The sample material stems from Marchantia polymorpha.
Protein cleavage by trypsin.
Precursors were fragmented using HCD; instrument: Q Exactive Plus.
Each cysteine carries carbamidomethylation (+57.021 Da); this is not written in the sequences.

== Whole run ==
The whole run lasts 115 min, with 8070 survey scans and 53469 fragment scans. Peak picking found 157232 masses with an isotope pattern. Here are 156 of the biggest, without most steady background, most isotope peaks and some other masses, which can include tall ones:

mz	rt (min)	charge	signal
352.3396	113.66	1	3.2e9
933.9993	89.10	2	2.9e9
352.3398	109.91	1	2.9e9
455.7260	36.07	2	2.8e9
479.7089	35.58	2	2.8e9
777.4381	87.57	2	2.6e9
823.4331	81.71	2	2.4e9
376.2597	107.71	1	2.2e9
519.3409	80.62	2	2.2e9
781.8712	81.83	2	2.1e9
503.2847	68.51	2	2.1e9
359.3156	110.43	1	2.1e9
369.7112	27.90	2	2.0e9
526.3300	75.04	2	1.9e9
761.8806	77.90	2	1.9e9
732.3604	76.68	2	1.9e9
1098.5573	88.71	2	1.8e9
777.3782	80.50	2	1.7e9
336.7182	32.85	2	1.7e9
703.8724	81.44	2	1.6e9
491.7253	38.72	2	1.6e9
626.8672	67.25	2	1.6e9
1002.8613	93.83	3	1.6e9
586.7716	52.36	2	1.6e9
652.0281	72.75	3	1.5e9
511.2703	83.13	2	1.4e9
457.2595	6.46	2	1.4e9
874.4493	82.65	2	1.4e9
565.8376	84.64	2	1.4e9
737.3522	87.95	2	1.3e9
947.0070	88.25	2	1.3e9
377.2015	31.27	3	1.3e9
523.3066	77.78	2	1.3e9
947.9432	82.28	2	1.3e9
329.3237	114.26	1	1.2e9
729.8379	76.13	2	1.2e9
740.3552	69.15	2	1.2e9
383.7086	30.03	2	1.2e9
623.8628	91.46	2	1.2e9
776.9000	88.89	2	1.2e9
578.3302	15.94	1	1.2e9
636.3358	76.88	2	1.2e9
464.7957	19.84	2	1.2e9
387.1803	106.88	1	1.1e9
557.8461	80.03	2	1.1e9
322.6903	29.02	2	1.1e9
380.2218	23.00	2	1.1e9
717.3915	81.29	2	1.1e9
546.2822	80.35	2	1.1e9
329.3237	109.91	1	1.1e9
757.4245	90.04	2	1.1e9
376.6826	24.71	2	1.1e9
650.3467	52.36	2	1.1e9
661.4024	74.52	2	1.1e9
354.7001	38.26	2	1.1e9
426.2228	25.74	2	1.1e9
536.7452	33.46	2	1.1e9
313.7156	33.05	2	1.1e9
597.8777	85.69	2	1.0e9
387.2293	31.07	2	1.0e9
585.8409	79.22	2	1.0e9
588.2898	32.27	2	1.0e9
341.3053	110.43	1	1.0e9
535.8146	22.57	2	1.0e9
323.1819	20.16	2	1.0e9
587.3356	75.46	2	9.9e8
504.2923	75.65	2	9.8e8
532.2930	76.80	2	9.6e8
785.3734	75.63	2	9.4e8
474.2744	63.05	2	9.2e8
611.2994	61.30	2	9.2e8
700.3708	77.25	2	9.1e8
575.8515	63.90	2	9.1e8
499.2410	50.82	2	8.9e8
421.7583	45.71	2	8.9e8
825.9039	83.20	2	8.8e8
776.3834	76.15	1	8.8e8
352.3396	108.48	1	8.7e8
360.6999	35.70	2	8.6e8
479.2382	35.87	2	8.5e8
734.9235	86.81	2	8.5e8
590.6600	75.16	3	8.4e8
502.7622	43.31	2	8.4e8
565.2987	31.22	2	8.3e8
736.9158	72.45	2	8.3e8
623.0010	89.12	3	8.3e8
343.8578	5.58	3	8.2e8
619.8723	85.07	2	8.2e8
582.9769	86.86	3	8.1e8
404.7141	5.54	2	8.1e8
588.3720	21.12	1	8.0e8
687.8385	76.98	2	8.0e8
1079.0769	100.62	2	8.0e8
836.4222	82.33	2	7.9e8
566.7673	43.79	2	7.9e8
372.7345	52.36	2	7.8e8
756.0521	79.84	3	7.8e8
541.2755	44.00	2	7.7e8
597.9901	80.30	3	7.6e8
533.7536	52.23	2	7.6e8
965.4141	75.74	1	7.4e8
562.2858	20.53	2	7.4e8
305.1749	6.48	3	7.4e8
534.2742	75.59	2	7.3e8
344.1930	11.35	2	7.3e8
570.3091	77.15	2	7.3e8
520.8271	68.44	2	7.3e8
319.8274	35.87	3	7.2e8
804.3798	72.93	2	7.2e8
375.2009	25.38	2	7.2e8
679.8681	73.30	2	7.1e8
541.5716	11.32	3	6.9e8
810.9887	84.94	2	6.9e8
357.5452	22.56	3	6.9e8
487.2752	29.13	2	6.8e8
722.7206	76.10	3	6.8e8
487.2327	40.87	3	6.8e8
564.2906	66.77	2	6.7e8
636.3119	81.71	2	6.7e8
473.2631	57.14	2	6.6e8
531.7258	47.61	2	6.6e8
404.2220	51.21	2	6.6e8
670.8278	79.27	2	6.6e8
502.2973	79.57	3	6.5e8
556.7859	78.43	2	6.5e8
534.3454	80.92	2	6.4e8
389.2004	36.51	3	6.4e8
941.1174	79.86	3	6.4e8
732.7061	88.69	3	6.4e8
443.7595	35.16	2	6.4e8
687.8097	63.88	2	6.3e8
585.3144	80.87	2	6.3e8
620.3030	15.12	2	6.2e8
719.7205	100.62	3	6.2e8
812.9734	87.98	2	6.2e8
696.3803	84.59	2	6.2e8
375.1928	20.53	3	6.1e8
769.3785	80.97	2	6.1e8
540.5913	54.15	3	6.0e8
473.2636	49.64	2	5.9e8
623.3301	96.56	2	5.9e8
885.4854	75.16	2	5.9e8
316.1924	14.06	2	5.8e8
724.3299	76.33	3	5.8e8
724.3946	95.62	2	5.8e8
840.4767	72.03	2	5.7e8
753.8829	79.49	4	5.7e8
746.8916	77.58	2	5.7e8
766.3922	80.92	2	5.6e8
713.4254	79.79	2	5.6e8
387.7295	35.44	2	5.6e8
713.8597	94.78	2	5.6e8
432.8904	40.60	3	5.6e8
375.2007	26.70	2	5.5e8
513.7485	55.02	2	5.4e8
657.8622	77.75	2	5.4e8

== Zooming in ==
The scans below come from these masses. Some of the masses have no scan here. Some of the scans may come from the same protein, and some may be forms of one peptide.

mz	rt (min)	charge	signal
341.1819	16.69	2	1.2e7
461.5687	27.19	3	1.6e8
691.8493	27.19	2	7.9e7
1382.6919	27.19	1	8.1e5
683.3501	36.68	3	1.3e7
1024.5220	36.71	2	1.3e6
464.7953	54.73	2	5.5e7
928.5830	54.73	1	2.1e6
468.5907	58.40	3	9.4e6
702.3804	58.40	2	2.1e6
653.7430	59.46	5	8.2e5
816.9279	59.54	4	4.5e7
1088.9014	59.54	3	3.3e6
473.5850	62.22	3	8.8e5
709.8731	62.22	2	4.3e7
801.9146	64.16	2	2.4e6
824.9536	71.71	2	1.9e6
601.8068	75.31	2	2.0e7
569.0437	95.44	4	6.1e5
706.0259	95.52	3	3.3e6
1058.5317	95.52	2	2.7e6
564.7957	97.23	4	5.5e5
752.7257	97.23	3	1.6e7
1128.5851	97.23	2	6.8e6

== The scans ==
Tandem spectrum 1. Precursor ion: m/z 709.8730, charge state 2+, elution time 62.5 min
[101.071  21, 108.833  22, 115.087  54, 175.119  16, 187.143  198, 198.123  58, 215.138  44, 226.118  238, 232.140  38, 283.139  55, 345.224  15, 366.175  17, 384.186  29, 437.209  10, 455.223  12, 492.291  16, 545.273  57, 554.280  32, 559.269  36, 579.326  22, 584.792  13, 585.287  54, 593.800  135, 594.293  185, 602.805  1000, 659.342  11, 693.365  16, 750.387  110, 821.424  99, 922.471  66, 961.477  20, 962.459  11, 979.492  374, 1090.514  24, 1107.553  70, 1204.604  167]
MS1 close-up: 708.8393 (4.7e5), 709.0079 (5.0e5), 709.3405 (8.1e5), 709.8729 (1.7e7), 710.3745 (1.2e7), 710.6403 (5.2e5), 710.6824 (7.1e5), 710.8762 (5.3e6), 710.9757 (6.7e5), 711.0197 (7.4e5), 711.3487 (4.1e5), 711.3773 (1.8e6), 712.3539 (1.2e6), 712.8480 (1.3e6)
Call: TLPQGTAGNSFLGR
Estimated confidence: very strong
Source protein: MI domain-containing protein (MARPO_0154s0021, A0A2R6W4L9)
Interpreted peaks: y(12)++ 602.805, y(10) 979.492, PQ internal 226.118, a(2) 187.143, y(12)-NH3++ 594.293, y(12) 1204.604, y(12)-H2O++ 593.800, y(7) 750.387, y(8) 821.424, y(11) 1107.553, y(9) 922.471, PQ-CO internal 198.123, y(11)-H2O++ 545.273, PQG internal 283.139, b(2) 215.138, y(2) 232.140, y(11)++ 554.280, PQGT internal 384.186, y(11)-NH3 1090.514, y(5) 579.326, imm Q 101.071, y(10)-H2O 961.477, y(1) 175.119, y(4) 492.291, y(6) 693.365, y(3) 345.224, PQGTA internal 455.223, y(10)-NH3 962.459, y(13)++ 659.342

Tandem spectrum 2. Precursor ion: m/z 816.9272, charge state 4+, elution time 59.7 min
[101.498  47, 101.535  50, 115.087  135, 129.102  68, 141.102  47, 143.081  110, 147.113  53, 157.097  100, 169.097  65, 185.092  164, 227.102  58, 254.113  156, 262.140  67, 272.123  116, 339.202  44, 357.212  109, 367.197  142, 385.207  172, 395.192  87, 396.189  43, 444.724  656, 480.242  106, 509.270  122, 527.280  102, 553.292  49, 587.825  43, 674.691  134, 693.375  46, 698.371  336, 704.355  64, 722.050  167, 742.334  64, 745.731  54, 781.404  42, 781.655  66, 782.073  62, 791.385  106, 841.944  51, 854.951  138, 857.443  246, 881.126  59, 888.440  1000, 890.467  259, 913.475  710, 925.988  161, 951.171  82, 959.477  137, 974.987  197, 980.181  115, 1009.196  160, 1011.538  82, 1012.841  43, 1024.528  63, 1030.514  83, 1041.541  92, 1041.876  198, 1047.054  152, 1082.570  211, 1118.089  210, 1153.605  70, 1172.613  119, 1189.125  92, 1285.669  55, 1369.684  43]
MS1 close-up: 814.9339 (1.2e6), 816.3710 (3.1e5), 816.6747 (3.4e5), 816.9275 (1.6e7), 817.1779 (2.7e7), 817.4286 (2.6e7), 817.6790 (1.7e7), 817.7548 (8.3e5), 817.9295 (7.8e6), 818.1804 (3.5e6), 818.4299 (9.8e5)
Call: AAPSSLPAPEPAKVPEREPPAAAAAPSSQQVDK
Estimated confidence: very strong
Source protein: MI domain-containing protein (MARPO_0154s0021, A0A2R6W4L9)
Interpreted peaks: y(8) 888.440, y(27)+++ 913.475, y(8)++ 444.724, b(21)+++ 698.371, y(25)+++ 857.443, b(22)++ 1082.570, b(23)++ 1118.089, y(31)+++ isotope 1041.876, y(19)++ 974.987, PSSL internal 385.207, b(22)+++ 722.050, PS internal 185.092, y(30)+++ 1009.196, PSS-H2O internal 254.113, b(21)++ 1047.054, y(9) 959.477, a(2) 115.087, b(20)+++ 674.691, b(6)-H2O 509.270, PSS internal 272.123, y(29)+++ 980.181, b(2) 143.081, y(7) 791.385, y(9)++ 480.242, b(6) 527.280, PS-CO internal 157.097, y(31)+++ 1041.541, b(25)++ 1189.125, PAPE internal 395.192, y(10) 1030.514, b(20)++ 1011.538, y(28)+++ 951.171, b(24)++ 1153.605, y(1)-H2O 129.102, y(2) 262.140, y(31)++++ isotope 781.655, AP internal 169.097, y(6) 704.355, y(20)++ 1024.528, y(23)+++ 782.073, y(26)+++ 881.126, PE internal 227.102, y(25)++ 1285.669, b(23)+++ 745.731, y(1) 147.113, AP-CO internal 141.102, b(5)-H2O 396.189, y(31)++++ 781.404

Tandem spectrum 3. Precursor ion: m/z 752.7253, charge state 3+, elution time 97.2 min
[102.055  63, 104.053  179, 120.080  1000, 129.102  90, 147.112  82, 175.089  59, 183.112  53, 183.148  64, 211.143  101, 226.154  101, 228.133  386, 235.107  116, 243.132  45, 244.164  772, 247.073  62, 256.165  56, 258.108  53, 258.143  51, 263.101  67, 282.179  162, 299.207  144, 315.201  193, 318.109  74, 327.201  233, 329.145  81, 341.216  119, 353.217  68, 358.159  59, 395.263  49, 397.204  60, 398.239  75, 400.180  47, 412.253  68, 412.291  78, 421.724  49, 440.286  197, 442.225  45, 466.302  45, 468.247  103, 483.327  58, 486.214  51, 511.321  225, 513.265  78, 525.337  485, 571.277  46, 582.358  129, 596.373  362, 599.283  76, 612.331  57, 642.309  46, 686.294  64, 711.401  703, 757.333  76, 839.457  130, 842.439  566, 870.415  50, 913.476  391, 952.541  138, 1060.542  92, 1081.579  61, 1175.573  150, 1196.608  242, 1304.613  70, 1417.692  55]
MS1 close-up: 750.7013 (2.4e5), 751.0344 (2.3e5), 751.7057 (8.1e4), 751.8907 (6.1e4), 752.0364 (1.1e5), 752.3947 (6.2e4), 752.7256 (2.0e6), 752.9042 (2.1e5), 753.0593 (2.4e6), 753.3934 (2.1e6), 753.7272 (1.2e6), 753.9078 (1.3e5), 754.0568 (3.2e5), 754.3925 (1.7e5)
Call: AGVVLAAEQLEDFAMDAPLAPK
Estimated confidence: very strong
Source protein: MI domain-containing protein (MARPO_0154s0021, A0A2R6W4L9)
Interpreted peaks: imm F 120.080, y(2) 244.164, b(8) 711.401, y(8) 842.439, y(5) 525.337, y(9) 913.476, b(3) 228.133, y(6) 596.373, b(12) 1196.608, b(4) 327.201, b(6) 511.321, b(5) 440.286, y(3) 315.201, imm M 104.053, APL internal 282.179, y(11) 1175.573, a(4) 299.207, b(10) 952.541, b(9) 839.457, b(7) 582.358, DF-CO internal 235.107, y(2)-H2O 226.154, PL internal 211.143, y(10) 1060.542, y(1)-H2O 129.102, y(1) 147.112, AEQ internal 329.145, a(5) 412.291, AMD internal 318.109, y(12) 1304.613, APLA internal 353.217, DF internal 263.101, PL-CO internal 183.148, imm E 102.055, MD internal 247.073, b(11) 1081.579, DAPL internal 397.204, LED internal 358.159, a(6) 483.327, GVV internal 256.165, y(13) 1417.692, EQ internal 258.108, QLED internal 486.214, y(8)++ 421.724, AAEQ internal 400.180, AEQL internal 442.225, LE internal 243.132

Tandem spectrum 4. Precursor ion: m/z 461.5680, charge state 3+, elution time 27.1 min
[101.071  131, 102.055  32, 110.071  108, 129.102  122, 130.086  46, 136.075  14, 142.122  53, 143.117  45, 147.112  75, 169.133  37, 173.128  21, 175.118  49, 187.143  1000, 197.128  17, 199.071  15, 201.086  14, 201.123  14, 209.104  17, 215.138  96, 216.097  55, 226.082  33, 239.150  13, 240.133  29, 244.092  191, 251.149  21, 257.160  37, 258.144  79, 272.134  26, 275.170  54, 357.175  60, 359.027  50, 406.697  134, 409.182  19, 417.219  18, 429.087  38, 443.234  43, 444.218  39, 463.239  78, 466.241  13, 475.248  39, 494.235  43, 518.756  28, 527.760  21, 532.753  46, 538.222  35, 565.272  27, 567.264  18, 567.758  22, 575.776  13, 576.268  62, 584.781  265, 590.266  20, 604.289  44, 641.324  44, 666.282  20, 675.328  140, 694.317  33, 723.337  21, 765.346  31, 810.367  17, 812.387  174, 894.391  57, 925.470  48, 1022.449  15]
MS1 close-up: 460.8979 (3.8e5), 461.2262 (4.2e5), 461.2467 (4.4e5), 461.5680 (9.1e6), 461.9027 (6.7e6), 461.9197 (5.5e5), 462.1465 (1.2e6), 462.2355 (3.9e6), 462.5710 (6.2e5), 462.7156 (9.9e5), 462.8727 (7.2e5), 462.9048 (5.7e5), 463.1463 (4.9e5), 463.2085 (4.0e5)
Call: TINEIHAEAEQK
Estimated confidence: very strong
Source protein: MI domain-containing protein (MARPO_0154s0021, A0A2R6W4L9)
Interpreted peaks: a(2) 187.143, y(10)++ 584.781, NE internal 244.092, y(7) 812.387, y(6) 675.328, y(7)++ 406.697, imm Q 101.071, y(1)-H2O 129.102, imm H 110.071, b(2) 215.138, y(2)-NH3 258.144, y(8)++ 463.239, y(1) 147.112, y(10)-NH3++ 576.268, INE internal 357.175, NE-CO internal 216.097, y(2) 275.170, y(8) 925.470, y(1)-NH3 130.086, y(11)++ 641.324, y(5) 604.289, NEIH internal 494.235, y(4) 475.248, y(2)-H2O 257.160, NE-H2O internal 226.082, imm E 102.055, y(9)-H2O++ 518.756, IH internal 251.149, y(9)++ 527.760, HAEA internal 409.182, HA internal 209.104, b(2)-H2O 197.128, AE internal 201.086, y(10)-H2O++ 575.776

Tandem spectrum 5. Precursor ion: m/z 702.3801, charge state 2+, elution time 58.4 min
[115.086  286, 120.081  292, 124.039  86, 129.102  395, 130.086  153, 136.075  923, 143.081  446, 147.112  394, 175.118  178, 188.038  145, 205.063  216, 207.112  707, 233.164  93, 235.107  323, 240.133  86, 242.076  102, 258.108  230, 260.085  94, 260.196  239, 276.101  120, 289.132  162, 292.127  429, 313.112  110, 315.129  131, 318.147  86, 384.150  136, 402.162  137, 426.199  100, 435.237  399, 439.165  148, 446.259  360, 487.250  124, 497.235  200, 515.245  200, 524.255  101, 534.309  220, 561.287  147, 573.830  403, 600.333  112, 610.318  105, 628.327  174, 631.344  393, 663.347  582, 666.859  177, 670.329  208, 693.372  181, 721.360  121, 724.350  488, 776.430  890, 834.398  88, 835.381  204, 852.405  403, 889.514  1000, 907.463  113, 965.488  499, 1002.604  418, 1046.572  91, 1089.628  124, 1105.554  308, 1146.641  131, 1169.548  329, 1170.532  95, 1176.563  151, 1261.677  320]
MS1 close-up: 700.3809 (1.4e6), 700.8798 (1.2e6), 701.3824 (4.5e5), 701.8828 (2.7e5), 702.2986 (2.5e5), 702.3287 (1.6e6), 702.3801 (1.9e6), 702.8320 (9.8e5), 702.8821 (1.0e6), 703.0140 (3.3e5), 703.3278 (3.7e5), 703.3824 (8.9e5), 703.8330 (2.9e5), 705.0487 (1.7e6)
Call: AADGSLLIEVCKK
Estimated confidence: very strong
Source protein: MI domain-containing protein (MARPO_0154s0021, A0A2R6W4L9)
Interpreted peaks: y(7) 889.514, y(6) 776.430, y(5) 663.347, b(2) 143.081, y(8) 1002.604, y(10)++ 573.830, y(3) 435.237, y(1)-H2O 129.102, y(1) 147.112, y(11)++ 631.344, y(11) 1261.677, a(2) 115.086, b(3) 258.108, y(4) 534.309, b(6)-H2O 497.235, b(6) 515.245, p-H2O++ 693.372, y(12)++ 666.859, b(7) 628.327, CK internal 289.132, y(1)-NH3 130.086, b(5) 402.162, b(5)-H2O 384.150, y(10) 1146.641, b(4) 315.129, y(9) 1089.628, a(6) 487.250, a(7) 600.333, b(7)-H2O 610.318, DGS-H2O internal 242.076, DGS internal 260.085
Apparently also in the isolation window: YAGM[+15.9949]LQYDGELK [z=2] - b(2) 235.107, y(2) 260.196, b(3) 292.127, b(4) 439.165, y(4) 446.259, y(5) 561.287, y(6) 724.350, y(7) 852.405, y(8) 965.488, y(10) 1169.548

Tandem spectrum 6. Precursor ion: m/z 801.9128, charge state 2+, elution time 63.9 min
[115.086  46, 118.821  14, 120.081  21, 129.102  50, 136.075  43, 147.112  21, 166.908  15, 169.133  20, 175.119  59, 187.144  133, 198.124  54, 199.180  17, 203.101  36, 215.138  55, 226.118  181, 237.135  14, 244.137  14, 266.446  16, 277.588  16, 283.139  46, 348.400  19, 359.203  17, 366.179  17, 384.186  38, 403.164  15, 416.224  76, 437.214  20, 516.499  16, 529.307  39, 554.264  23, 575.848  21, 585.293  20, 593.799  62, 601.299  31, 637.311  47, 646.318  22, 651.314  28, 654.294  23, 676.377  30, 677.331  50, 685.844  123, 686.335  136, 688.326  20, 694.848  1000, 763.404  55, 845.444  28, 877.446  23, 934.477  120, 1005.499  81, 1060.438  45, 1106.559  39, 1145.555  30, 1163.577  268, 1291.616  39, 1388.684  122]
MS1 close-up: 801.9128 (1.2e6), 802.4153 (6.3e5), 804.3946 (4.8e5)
Relative to scan 1, this peptide measures about 184.08 Da heavier. The peaks in common include that scan's b(2). Moved by the same mass: scan 1's y(1) to 359.203 (y(3) here), y(2) to 416.224 (y(4) here), y(3) to 529.307 (y(5) here), y(4) to 676.377 (y(6) here), y(5) to 763.404 (y(7) here).
Call: TLPQGTAGNSFLGRPS
Estimated confidence: very strong
Source protein: MI domain-containing protein (MARPO_0154s0021, A0A2R6W4L9)
Interpreted peaks: y(14)++ 694.848, y(12) 1163.577, PQ internal 226.118, y(14)-NH3++ 686.335, a(2) 187.144, y(14)-H2O++ 685.844, y(14) 1388.684, y(9) 934.477, y(10) 1005.499, y(4) 416.224, y(7) 763.404, b(2) 215.138, PQ-CO internal 198.124, y(13)-H2O++ 637.311, PQG internal 283.139, y(5) 529.307, y(13) 1291.616, y(11) 1106.559, PQGT internal 384.186, y(2) 203.101, y(6) 676.377, y(12)-H2O 1145.555, y(8) 877.446, y(13)++ 646.318, imm F 120.081, y(3) 359.203

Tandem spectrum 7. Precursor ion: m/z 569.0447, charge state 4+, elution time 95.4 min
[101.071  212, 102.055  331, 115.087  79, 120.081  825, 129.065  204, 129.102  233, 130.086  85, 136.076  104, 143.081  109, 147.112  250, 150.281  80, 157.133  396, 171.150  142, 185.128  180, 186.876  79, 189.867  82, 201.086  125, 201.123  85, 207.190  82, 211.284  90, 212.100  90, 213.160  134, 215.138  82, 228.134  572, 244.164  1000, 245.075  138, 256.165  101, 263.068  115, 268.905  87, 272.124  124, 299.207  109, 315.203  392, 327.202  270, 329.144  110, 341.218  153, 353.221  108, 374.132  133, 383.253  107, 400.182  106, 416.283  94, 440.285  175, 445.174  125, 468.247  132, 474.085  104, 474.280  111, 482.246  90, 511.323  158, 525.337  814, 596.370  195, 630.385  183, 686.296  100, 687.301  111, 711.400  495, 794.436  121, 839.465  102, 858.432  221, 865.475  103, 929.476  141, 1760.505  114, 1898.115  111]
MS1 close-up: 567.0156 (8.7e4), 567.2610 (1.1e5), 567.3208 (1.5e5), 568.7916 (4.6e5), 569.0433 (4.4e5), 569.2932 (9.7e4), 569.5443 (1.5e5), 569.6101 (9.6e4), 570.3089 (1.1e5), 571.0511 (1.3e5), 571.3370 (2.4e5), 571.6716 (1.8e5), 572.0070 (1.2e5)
Call: AGVVLAAEQLEDFAM[+15.9949]DAPLAPK as its M+1 isotope
Estimated confidence: very strong
Source protein: MI domain-containing protein (MARPO_0154s0021, A0A2R6W4L9)
Interpreted peaks: y(2) 244.164, imm F 120.081, y(5) 525.337, b(3) 228.134, b(8) 711.400, LA-CO internal 157.133, y(3) 315.203, imm E 102.055, b(4) 327.202, y(1) 147.112, y(1)-H2O 129.102, y(8) 858.432, a(2) 101.071, b(2) 129.065, y(6) 596.370, LA internal 185.128, b(5) 440.285, b(6) 511.323, y(9) 929.476, ED internal 245.075, VL internal 213.160, AE internal 201.086, AAE internal 272.124, y(8)-CH4SO 794.436, M[+15.9949]D internal 263.068, AEQ internal 329.144, a(4) 299.207, AA internal 143.081, AAEQ internal 400.182, y(9)-CH4SO 865.475, b(9) 839.465, GVV internal 256.165, y(1)-NH3 130.086, AA-CO internal 115.087

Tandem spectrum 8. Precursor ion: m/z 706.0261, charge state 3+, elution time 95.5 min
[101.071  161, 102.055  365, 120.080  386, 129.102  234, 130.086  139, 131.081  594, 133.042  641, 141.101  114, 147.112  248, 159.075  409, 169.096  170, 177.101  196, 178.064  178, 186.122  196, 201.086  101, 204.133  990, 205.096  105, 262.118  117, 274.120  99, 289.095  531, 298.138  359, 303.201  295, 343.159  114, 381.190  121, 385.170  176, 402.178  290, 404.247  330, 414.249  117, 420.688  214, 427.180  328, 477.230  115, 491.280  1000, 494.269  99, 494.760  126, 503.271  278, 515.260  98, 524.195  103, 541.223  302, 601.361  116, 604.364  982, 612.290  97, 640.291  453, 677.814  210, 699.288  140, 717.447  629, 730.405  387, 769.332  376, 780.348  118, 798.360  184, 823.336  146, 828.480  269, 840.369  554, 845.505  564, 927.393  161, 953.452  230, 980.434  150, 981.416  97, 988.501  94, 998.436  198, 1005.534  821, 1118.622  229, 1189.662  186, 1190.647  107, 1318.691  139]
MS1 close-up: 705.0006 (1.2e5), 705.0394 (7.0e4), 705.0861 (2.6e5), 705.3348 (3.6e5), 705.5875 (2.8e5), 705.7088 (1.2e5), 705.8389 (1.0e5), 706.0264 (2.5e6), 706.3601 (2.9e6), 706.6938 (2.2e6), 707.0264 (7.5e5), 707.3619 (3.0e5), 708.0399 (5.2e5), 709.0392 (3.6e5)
Call: SAPAEENVEALCQLLSTVGK
Estimated confidence: very strong
Source protein: MI domain-containing protein (MARPO_0154s0021, A0A2R6W4L9)
Interpreted peaks: y(5) 491.280, y(2) 204.133, y(6) 604.364, y(9) 1005.534, imm C(cam) 133.042, y(7) 717.447, a(2) 131.081, y(8) 845.505, CQ internal 289.095, PAEENV internal 640.291, b(2) 159.075, imm E 102.055, PAE internal 298.138, y(4) 404.247, PAEE internal 427.180, PAEEN internal 541.223, y(3) 303.201, LCQ internal 402.178, y(9)++ 503.271, y(8)-NH3 828.480, y(1) 147.112, y(1)-H2O 129.102, y(10) 1118.622, b(10) 998.436, y(2)-H2O 186.122, y(11) 1189.662, b(8) 798.360, AP internal 169.096, imm Q 101.071, b(9) 927.393, b(10)-H2O 980.434, b(7) 699.288, y(1)-NH3 130.086, y(12) 1318.691, y(9)-NH3++ 494.760, b(8)-H2O 780.348, y(8)-H2O++ 414.249, AP-CO internal 141.101, ENV internal 343.159, AE internal 201.086, LC internal 274.120, y(9)-H2O++ 494.269, LCQL internal 515.260, b(10)-NH3 981.416, y(9)-NH3 988.501

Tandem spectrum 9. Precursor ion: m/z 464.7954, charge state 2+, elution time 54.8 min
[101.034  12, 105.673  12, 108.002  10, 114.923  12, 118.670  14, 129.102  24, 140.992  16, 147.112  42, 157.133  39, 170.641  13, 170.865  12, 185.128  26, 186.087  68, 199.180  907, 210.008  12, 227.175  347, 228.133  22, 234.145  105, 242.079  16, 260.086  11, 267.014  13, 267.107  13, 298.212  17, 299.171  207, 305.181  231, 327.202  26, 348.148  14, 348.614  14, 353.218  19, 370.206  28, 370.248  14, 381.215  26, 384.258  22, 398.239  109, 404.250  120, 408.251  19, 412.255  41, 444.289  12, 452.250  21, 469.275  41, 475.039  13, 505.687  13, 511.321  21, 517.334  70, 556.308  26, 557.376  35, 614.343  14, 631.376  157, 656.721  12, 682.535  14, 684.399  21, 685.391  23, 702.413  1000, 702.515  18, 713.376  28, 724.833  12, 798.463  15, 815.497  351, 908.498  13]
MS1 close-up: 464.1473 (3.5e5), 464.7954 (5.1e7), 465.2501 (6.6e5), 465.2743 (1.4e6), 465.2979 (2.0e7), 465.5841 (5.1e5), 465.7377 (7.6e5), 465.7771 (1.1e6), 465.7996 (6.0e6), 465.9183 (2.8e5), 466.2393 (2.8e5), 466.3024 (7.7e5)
Call: ILANLVASK
Estimated confidence: very strong
Source protein: MI domain-containing protein (MARPO_0154s0021, A0A2R6W4L9)
Interpreted peaks: y(7) 702.413, a(2) 199.180, y(8) 815.497, b(2) 227.175, y(3) 305.181, LAN internal 299.171, y(6) 631.376, y(4) 404.250, ANLV internal 398.239, y(2) 234.145, y(5) 517.334, AN internal 186.087, y(1) 147.112, b(4) 412.255, LA-CO internal 157.133, LA internal 185.128, NLV internal 327.202, y(1)-H2O 129.102, y(7)-NH3 685.391, NL internal 228.133, a(4) 384.258, y(7)-H2O 684.399, y(8)++ 408.251, b(3) 298.212, y(8)-NH3 798.463

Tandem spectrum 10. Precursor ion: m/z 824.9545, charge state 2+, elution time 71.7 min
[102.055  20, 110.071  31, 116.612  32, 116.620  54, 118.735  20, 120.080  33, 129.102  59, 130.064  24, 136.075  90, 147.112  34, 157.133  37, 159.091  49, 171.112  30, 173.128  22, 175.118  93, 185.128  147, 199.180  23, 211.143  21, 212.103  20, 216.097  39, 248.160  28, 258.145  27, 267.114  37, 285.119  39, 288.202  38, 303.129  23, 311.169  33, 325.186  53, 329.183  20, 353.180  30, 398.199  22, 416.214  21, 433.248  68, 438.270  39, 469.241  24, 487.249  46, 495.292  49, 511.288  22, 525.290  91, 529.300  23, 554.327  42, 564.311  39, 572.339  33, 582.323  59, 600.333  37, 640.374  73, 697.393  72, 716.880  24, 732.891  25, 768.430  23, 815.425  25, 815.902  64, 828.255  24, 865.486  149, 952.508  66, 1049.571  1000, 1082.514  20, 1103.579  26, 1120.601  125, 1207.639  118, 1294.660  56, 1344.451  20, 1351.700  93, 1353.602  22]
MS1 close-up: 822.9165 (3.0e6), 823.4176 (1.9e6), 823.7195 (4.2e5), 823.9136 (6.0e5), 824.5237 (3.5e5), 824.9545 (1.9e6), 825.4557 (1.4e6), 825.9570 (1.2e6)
Call: ALLGSSAPSPAGPPSALR
Estimated confidence: very strong
Source protein: MI domain-containing protein (MARPO_0154s0021, A0A2R6W4L9)
Interpreted peaks: y(11) 1049.571, y(9) 865.486, b(2) 185.128, y(12) 1120.601, y(13) 1207.639, y(15) 1351.700, y(1) 175.118, y(11)++ 525.290, y(6) 640.374, b(8) 697.393, y(9)++ 433.248, b(11) 952.508, b(7)-H2O 582.323, y(14) 1294.660, y(2) 288.202, a(2) 157.133, b(7) 600.333, a(7) 572.339, APSP internal 353.180, LG internal 171.112, LGS internal 258.145, y(12)-NH3 1103.579, y(16)++ 732.891, GSSA internal 303.129, b(6) 529.300, y(8) 768.430, b(6)-H2O 511.288

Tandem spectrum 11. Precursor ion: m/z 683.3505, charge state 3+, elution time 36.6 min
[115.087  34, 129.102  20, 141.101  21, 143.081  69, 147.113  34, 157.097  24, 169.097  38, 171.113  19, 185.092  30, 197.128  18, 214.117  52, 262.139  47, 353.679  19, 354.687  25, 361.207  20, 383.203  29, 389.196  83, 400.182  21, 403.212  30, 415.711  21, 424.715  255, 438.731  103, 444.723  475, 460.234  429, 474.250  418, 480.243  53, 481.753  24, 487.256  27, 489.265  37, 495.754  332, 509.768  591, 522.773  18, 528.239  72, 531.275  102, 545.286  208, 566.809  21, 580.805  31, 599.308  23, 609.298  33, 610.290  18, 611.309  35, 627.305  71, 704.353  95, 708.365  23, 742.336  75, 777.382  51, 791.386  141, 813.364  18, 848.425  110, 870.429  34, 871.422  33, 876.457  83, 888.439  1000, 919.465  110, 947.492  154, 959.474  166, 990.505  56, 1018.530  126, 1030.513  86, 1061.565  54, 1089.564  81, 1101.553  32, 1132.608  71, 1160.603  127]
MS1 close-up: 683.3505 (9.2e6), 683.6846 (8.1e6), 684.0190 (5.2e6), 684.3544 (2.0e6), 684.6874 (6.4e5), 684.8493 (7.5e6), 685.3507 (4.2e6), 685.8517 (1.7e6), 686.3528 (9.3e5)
Relative to scan 2, this peptide measures about 1216.65 Da lighter. The peaks in common include scan 2's y(2), y(6), y(7), y(8), y(8)++, y(9), y(9)++ and y(10). Shifted by that mass, divided by the ion's charge: that scan's b(20)++ to 403.212 (b(7)++ here), b(21)++ to 438.731 (b(8)++ here), b(22)++ to 474.250 (b(9)++ here), b(23)++ to 509.768 (b(10)++ here), b(24)++ to 545.286 (b(11)++ here).
Call: VPEREPPAAAAAPSSQQVDK
Estimated confidence: very strong
Source protein: MI domain-containing protein (MARPO_0154s0021, A0A2R6W4L9)
Interpreted peaks: y(8) 888.439, b(10)++ 509.768, y(8)++ 444.723, b(9)++ 474.250, b(11)++ 545.286, y(9) 959.474, b(9) 947.492, y(7) 791.386, b(12) 1160.603, b(10) 1018.530, b(8)++ 438.731, y(6) 704.353, y(10) 1030.513, b(8) 876.457, b(11) 1089.564, PSSQQ internal 528.239, PSSQQV internal 627.305, a(12) 1132.608, AA internal 143.081, a(11) 1061.565, y(9)++ 480.243, AAA internal 214.117, y(2) 262.139, PA internal 169.097, y(4) 489.265, b(5) 611.309, y(1) 147.113, y(8)-H2O 870.429, AA-CO internal 115.087, PEREP internal 609.298, y(11) 1101.553, b(12)++ 580.805, PS internal 185.092, b(7)++ 403.212, PER internal 383.203, b(6)++ 354.687, PS-CO internal 157.097, y(5)-H2O 599.308, b(6) 708.365, PA-CO internal 141.101, PSSQ internal 400.182, y(3) 361.207, y(1)-H2O 129.102, b(2) 197.128

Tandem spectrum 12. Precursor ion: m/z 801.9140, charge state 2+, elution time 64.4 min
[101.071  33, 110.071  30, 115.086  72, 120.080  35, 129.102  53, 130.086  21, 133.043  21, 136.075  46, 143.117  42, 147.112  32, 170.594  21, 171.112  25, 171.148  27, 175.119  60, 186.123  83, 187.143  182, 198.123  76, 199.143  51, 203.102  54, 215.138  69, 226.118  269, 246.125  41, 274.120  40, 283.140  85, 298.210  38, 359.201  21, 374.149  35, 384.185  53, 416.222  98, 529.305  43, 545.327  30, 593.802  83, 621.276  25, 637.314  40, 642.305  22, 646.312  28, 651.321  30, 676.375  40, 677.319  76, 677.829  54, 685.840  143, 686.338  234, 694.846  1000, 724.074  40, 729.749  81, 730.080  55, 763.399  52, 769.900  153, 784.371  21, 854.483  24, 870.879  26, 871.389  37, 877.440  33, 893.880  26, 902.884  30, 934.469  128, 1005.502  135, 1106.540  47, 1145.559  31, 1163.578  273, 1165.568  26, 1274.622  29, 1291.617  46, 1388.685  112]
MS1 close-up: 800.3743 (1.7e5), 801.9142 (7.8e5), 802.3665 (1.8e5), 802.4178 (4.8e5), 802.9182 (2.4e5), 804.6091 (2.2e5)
The same precursor as scan 6. The peaks in common include that scan's y(9), y(10), y(11), y(12), y(13), y(13)++, y(14) and y(14)++.
Call: TLPQGTAGNSFLGRPS
Estimated confidence: very strong
Source protein: MI domain-containing protein (MARPO_0154s0021, A0A2R6W4L9)
Interpreted peaks: y(14)++ 694.846, y(12) 1163.578, PQ internal 226.118, y(14)-NH3++ 686.338, a(2) 187.143, y(14)-H2O++ 685.840, y(10) 1005.502, y(9) 934.469, y(14) 1388.685, y(4) 416.222, PQG internal 283.140, PQ-CO internal 198.123, b(2) 215.138, y(2) 203.102, PQGT internal 384.185, y(7) 763.399, y(11) 1106.540, y(13) 1291.617, y(5) 529.305, LG-CO internal 143.117, y(6) 676.375, y(13)-H2O++ 637.314, imm F 120.080, y(8) 877.440, imm Q 101.071, y(12)-H2O 1145.559, y(13)-NH3 1274.622, y(13)++ 646.312, LG internal 171.112, y(3) 359.201

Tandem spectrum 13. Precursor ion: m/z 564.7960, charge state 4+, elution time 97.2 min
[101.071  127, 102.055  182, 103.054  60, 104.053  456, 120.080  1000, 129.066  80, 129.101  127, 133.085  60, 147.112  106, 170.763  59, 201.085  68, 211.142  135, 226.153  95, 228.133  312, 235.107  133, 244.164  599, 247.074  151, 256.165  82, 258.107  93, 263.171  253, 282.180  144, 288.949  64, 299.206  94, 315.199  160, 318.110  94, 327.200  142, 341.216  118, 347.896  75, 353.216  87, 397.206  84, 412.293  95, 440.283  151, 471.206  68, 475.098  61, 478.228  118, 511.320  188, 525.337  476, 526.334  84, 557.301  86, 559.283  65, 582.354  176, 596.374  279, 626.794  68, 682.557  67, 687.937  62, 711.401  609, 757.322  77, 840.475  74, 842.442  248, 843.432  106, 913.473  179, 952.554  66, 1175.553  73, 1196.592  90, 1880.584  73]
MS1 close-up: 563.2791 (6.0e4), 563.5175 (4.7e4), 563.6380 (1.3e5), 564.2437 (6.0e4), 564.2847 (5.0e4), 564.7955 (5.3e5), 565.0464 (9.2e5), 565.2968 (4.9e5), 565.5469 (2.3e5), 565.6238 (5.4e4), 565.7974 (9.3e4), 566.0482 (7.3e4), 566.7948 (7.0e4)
The same neutral mass as scan 3, at another charge and at about the same time. Recurring here: scan 3's y(1), y(2), y(3), y(5), y(6), y(8), y(9) and y(11).
Call: AGVVLAAEQLEDFAMDAPLAPK
Estimated confidence: very strong
Source protein: MI domain-containing protein (MARPO_0154s0021, A0A2R6W4L9)
Interpreted peaks: imm F 120.080, b(8) 711.401, y(2) 244.164, y(5) 525.337, imm M 104.053, b(3) 228.133, y(6) 596.374, y(5)++ 263.171, y(8) 842.442, b(6) 511.320, imm E 102.055, y(9) 913.473, b(7) 582.354, y(3) 315.199, MD internal 247.074, b(5) 440.283, APL internal 282.180, b(4) 327.200, PL internal 211.142, a(2) 101.071, y(1)-H2O 129.101, y(1) 147.112, y(2)-H2O 226.153, AMD internal 318.110, a(4) 299.206, EQ internal 258.107, b(12) 1196.592, APLA internal 353.216, DAPL internal 397.206, GVV internal 256.165, b(2) 129.066, y(11) 1175.553, AE internal 201.085, b(10) 952.554

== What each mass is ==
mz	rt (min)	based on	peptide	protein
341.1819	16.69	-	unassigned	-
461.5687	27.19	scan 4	TINEIHAEAEQK	MI domain-containing protein (A0A2R6W4L9)
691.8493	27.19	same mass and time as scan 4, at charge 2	TINEIHAEAEQK	MI domain-containing protein (A0A2R6W4L9)
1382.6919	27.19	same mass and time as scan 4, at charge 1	TINEIHAEAEQK	MI domain-containing protein (A0A2R6W4L9)
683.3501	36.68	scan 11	VPEREPPAAAAAPSSQQVDK	MI domain-containing protein (A0A2R6W4L9)
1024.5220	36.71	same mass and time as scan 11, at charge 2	VPEREPPAAAAAPSSQQVDK	MI domain-containing protein (A0A2R6W4L9)
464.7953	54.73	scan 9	ILANLVASK	MI domain-containing protein (A0A2R6W4L9)
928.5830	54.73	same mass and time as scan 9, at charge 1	ILANLVASK	MI domain-containing protein (A0A2R6W4L9)
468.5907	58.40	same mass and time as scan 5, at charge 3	AADGSLLIEVCKK	MI domain-containing protein (A0A2R6W4L9)
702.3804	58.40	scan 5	AADGSLLIEVCKK	MI domain-containing protein (A0A2R6W4L9)
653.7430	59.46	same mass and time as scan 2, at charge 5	AAPSSLPAPEPAKVPEREPPAAAAAPSSQQVDK	MI domain-containing protein (A0A2R6W4L9)
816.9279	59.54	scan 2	AAPSSLPAPEPAKVPEREPPAAAAAPSSQQVDK	MI domain-containing protein (A0A2R6W4L9)
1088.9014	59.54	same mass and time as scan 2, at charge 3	AAPSSLPAPEPAKVPEREPPAAAAAPSSQQVDK	MI domain-containing protein (A0A2R6W4L9)
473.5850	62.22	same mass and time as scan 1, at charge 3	TLPQGTAGNSFLGR	MI domain-containing protein (A0A2R6W4L9)
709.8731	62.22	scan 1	TLPQGTAGNSFLGR	MI domain-containing protein (A0A2R6W4L9)
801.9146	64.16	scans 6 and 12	TLPQGTAGNSFLGRPS	MI domain-containing protein (A0A2R6W4L9)
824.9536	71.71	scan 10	ALLGSSAPSPAGPPSALR	MI domain-containing protein (A0A2R6W4L9)
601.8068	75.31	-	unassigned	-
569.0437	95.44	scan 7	AGVVLAAEQLEDFAM[+15.9949]DAPLAPK as its M+1 isotope	MI domain-containing protein (A0A2R6W4L9)
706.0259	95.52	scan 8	SAPAEENVEALCQLLSTVGK	MI domain-containing protein (A0A2R6W4L9)
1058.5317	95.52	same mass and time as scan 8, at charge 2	SAPAEENVEALCQLLSTVGK	MI domain-containing protein (A0A2R6W4L9)
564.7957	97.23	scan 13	AGVVLAAEQLEDFAMDAPLAPK	MI domain-containing protein (A0A2R6W4L9)
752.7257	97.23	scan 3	AGVVLAAEQLEDFAMDAPLAPK	MI domain-containing protein (A0A2R6W4L9)
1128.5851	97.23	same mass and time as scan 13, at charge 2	AGVVLAAEQLEDFAMDAPLAPK	MI domain-containing protein (A0A2R6W4L9)

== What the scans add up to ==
- Scans 1, 2, 3, 4, 5, 6, 7, 8, 9, 10, 11, 12 and 13: 10 peptides of MI domain-containing protein (MARPO_0154s0021, A0A2R6W4L9). These scans cover residues 406-425, 483-494, 600-633, 645-677, 753-774 and 779-800 of its 868 residues.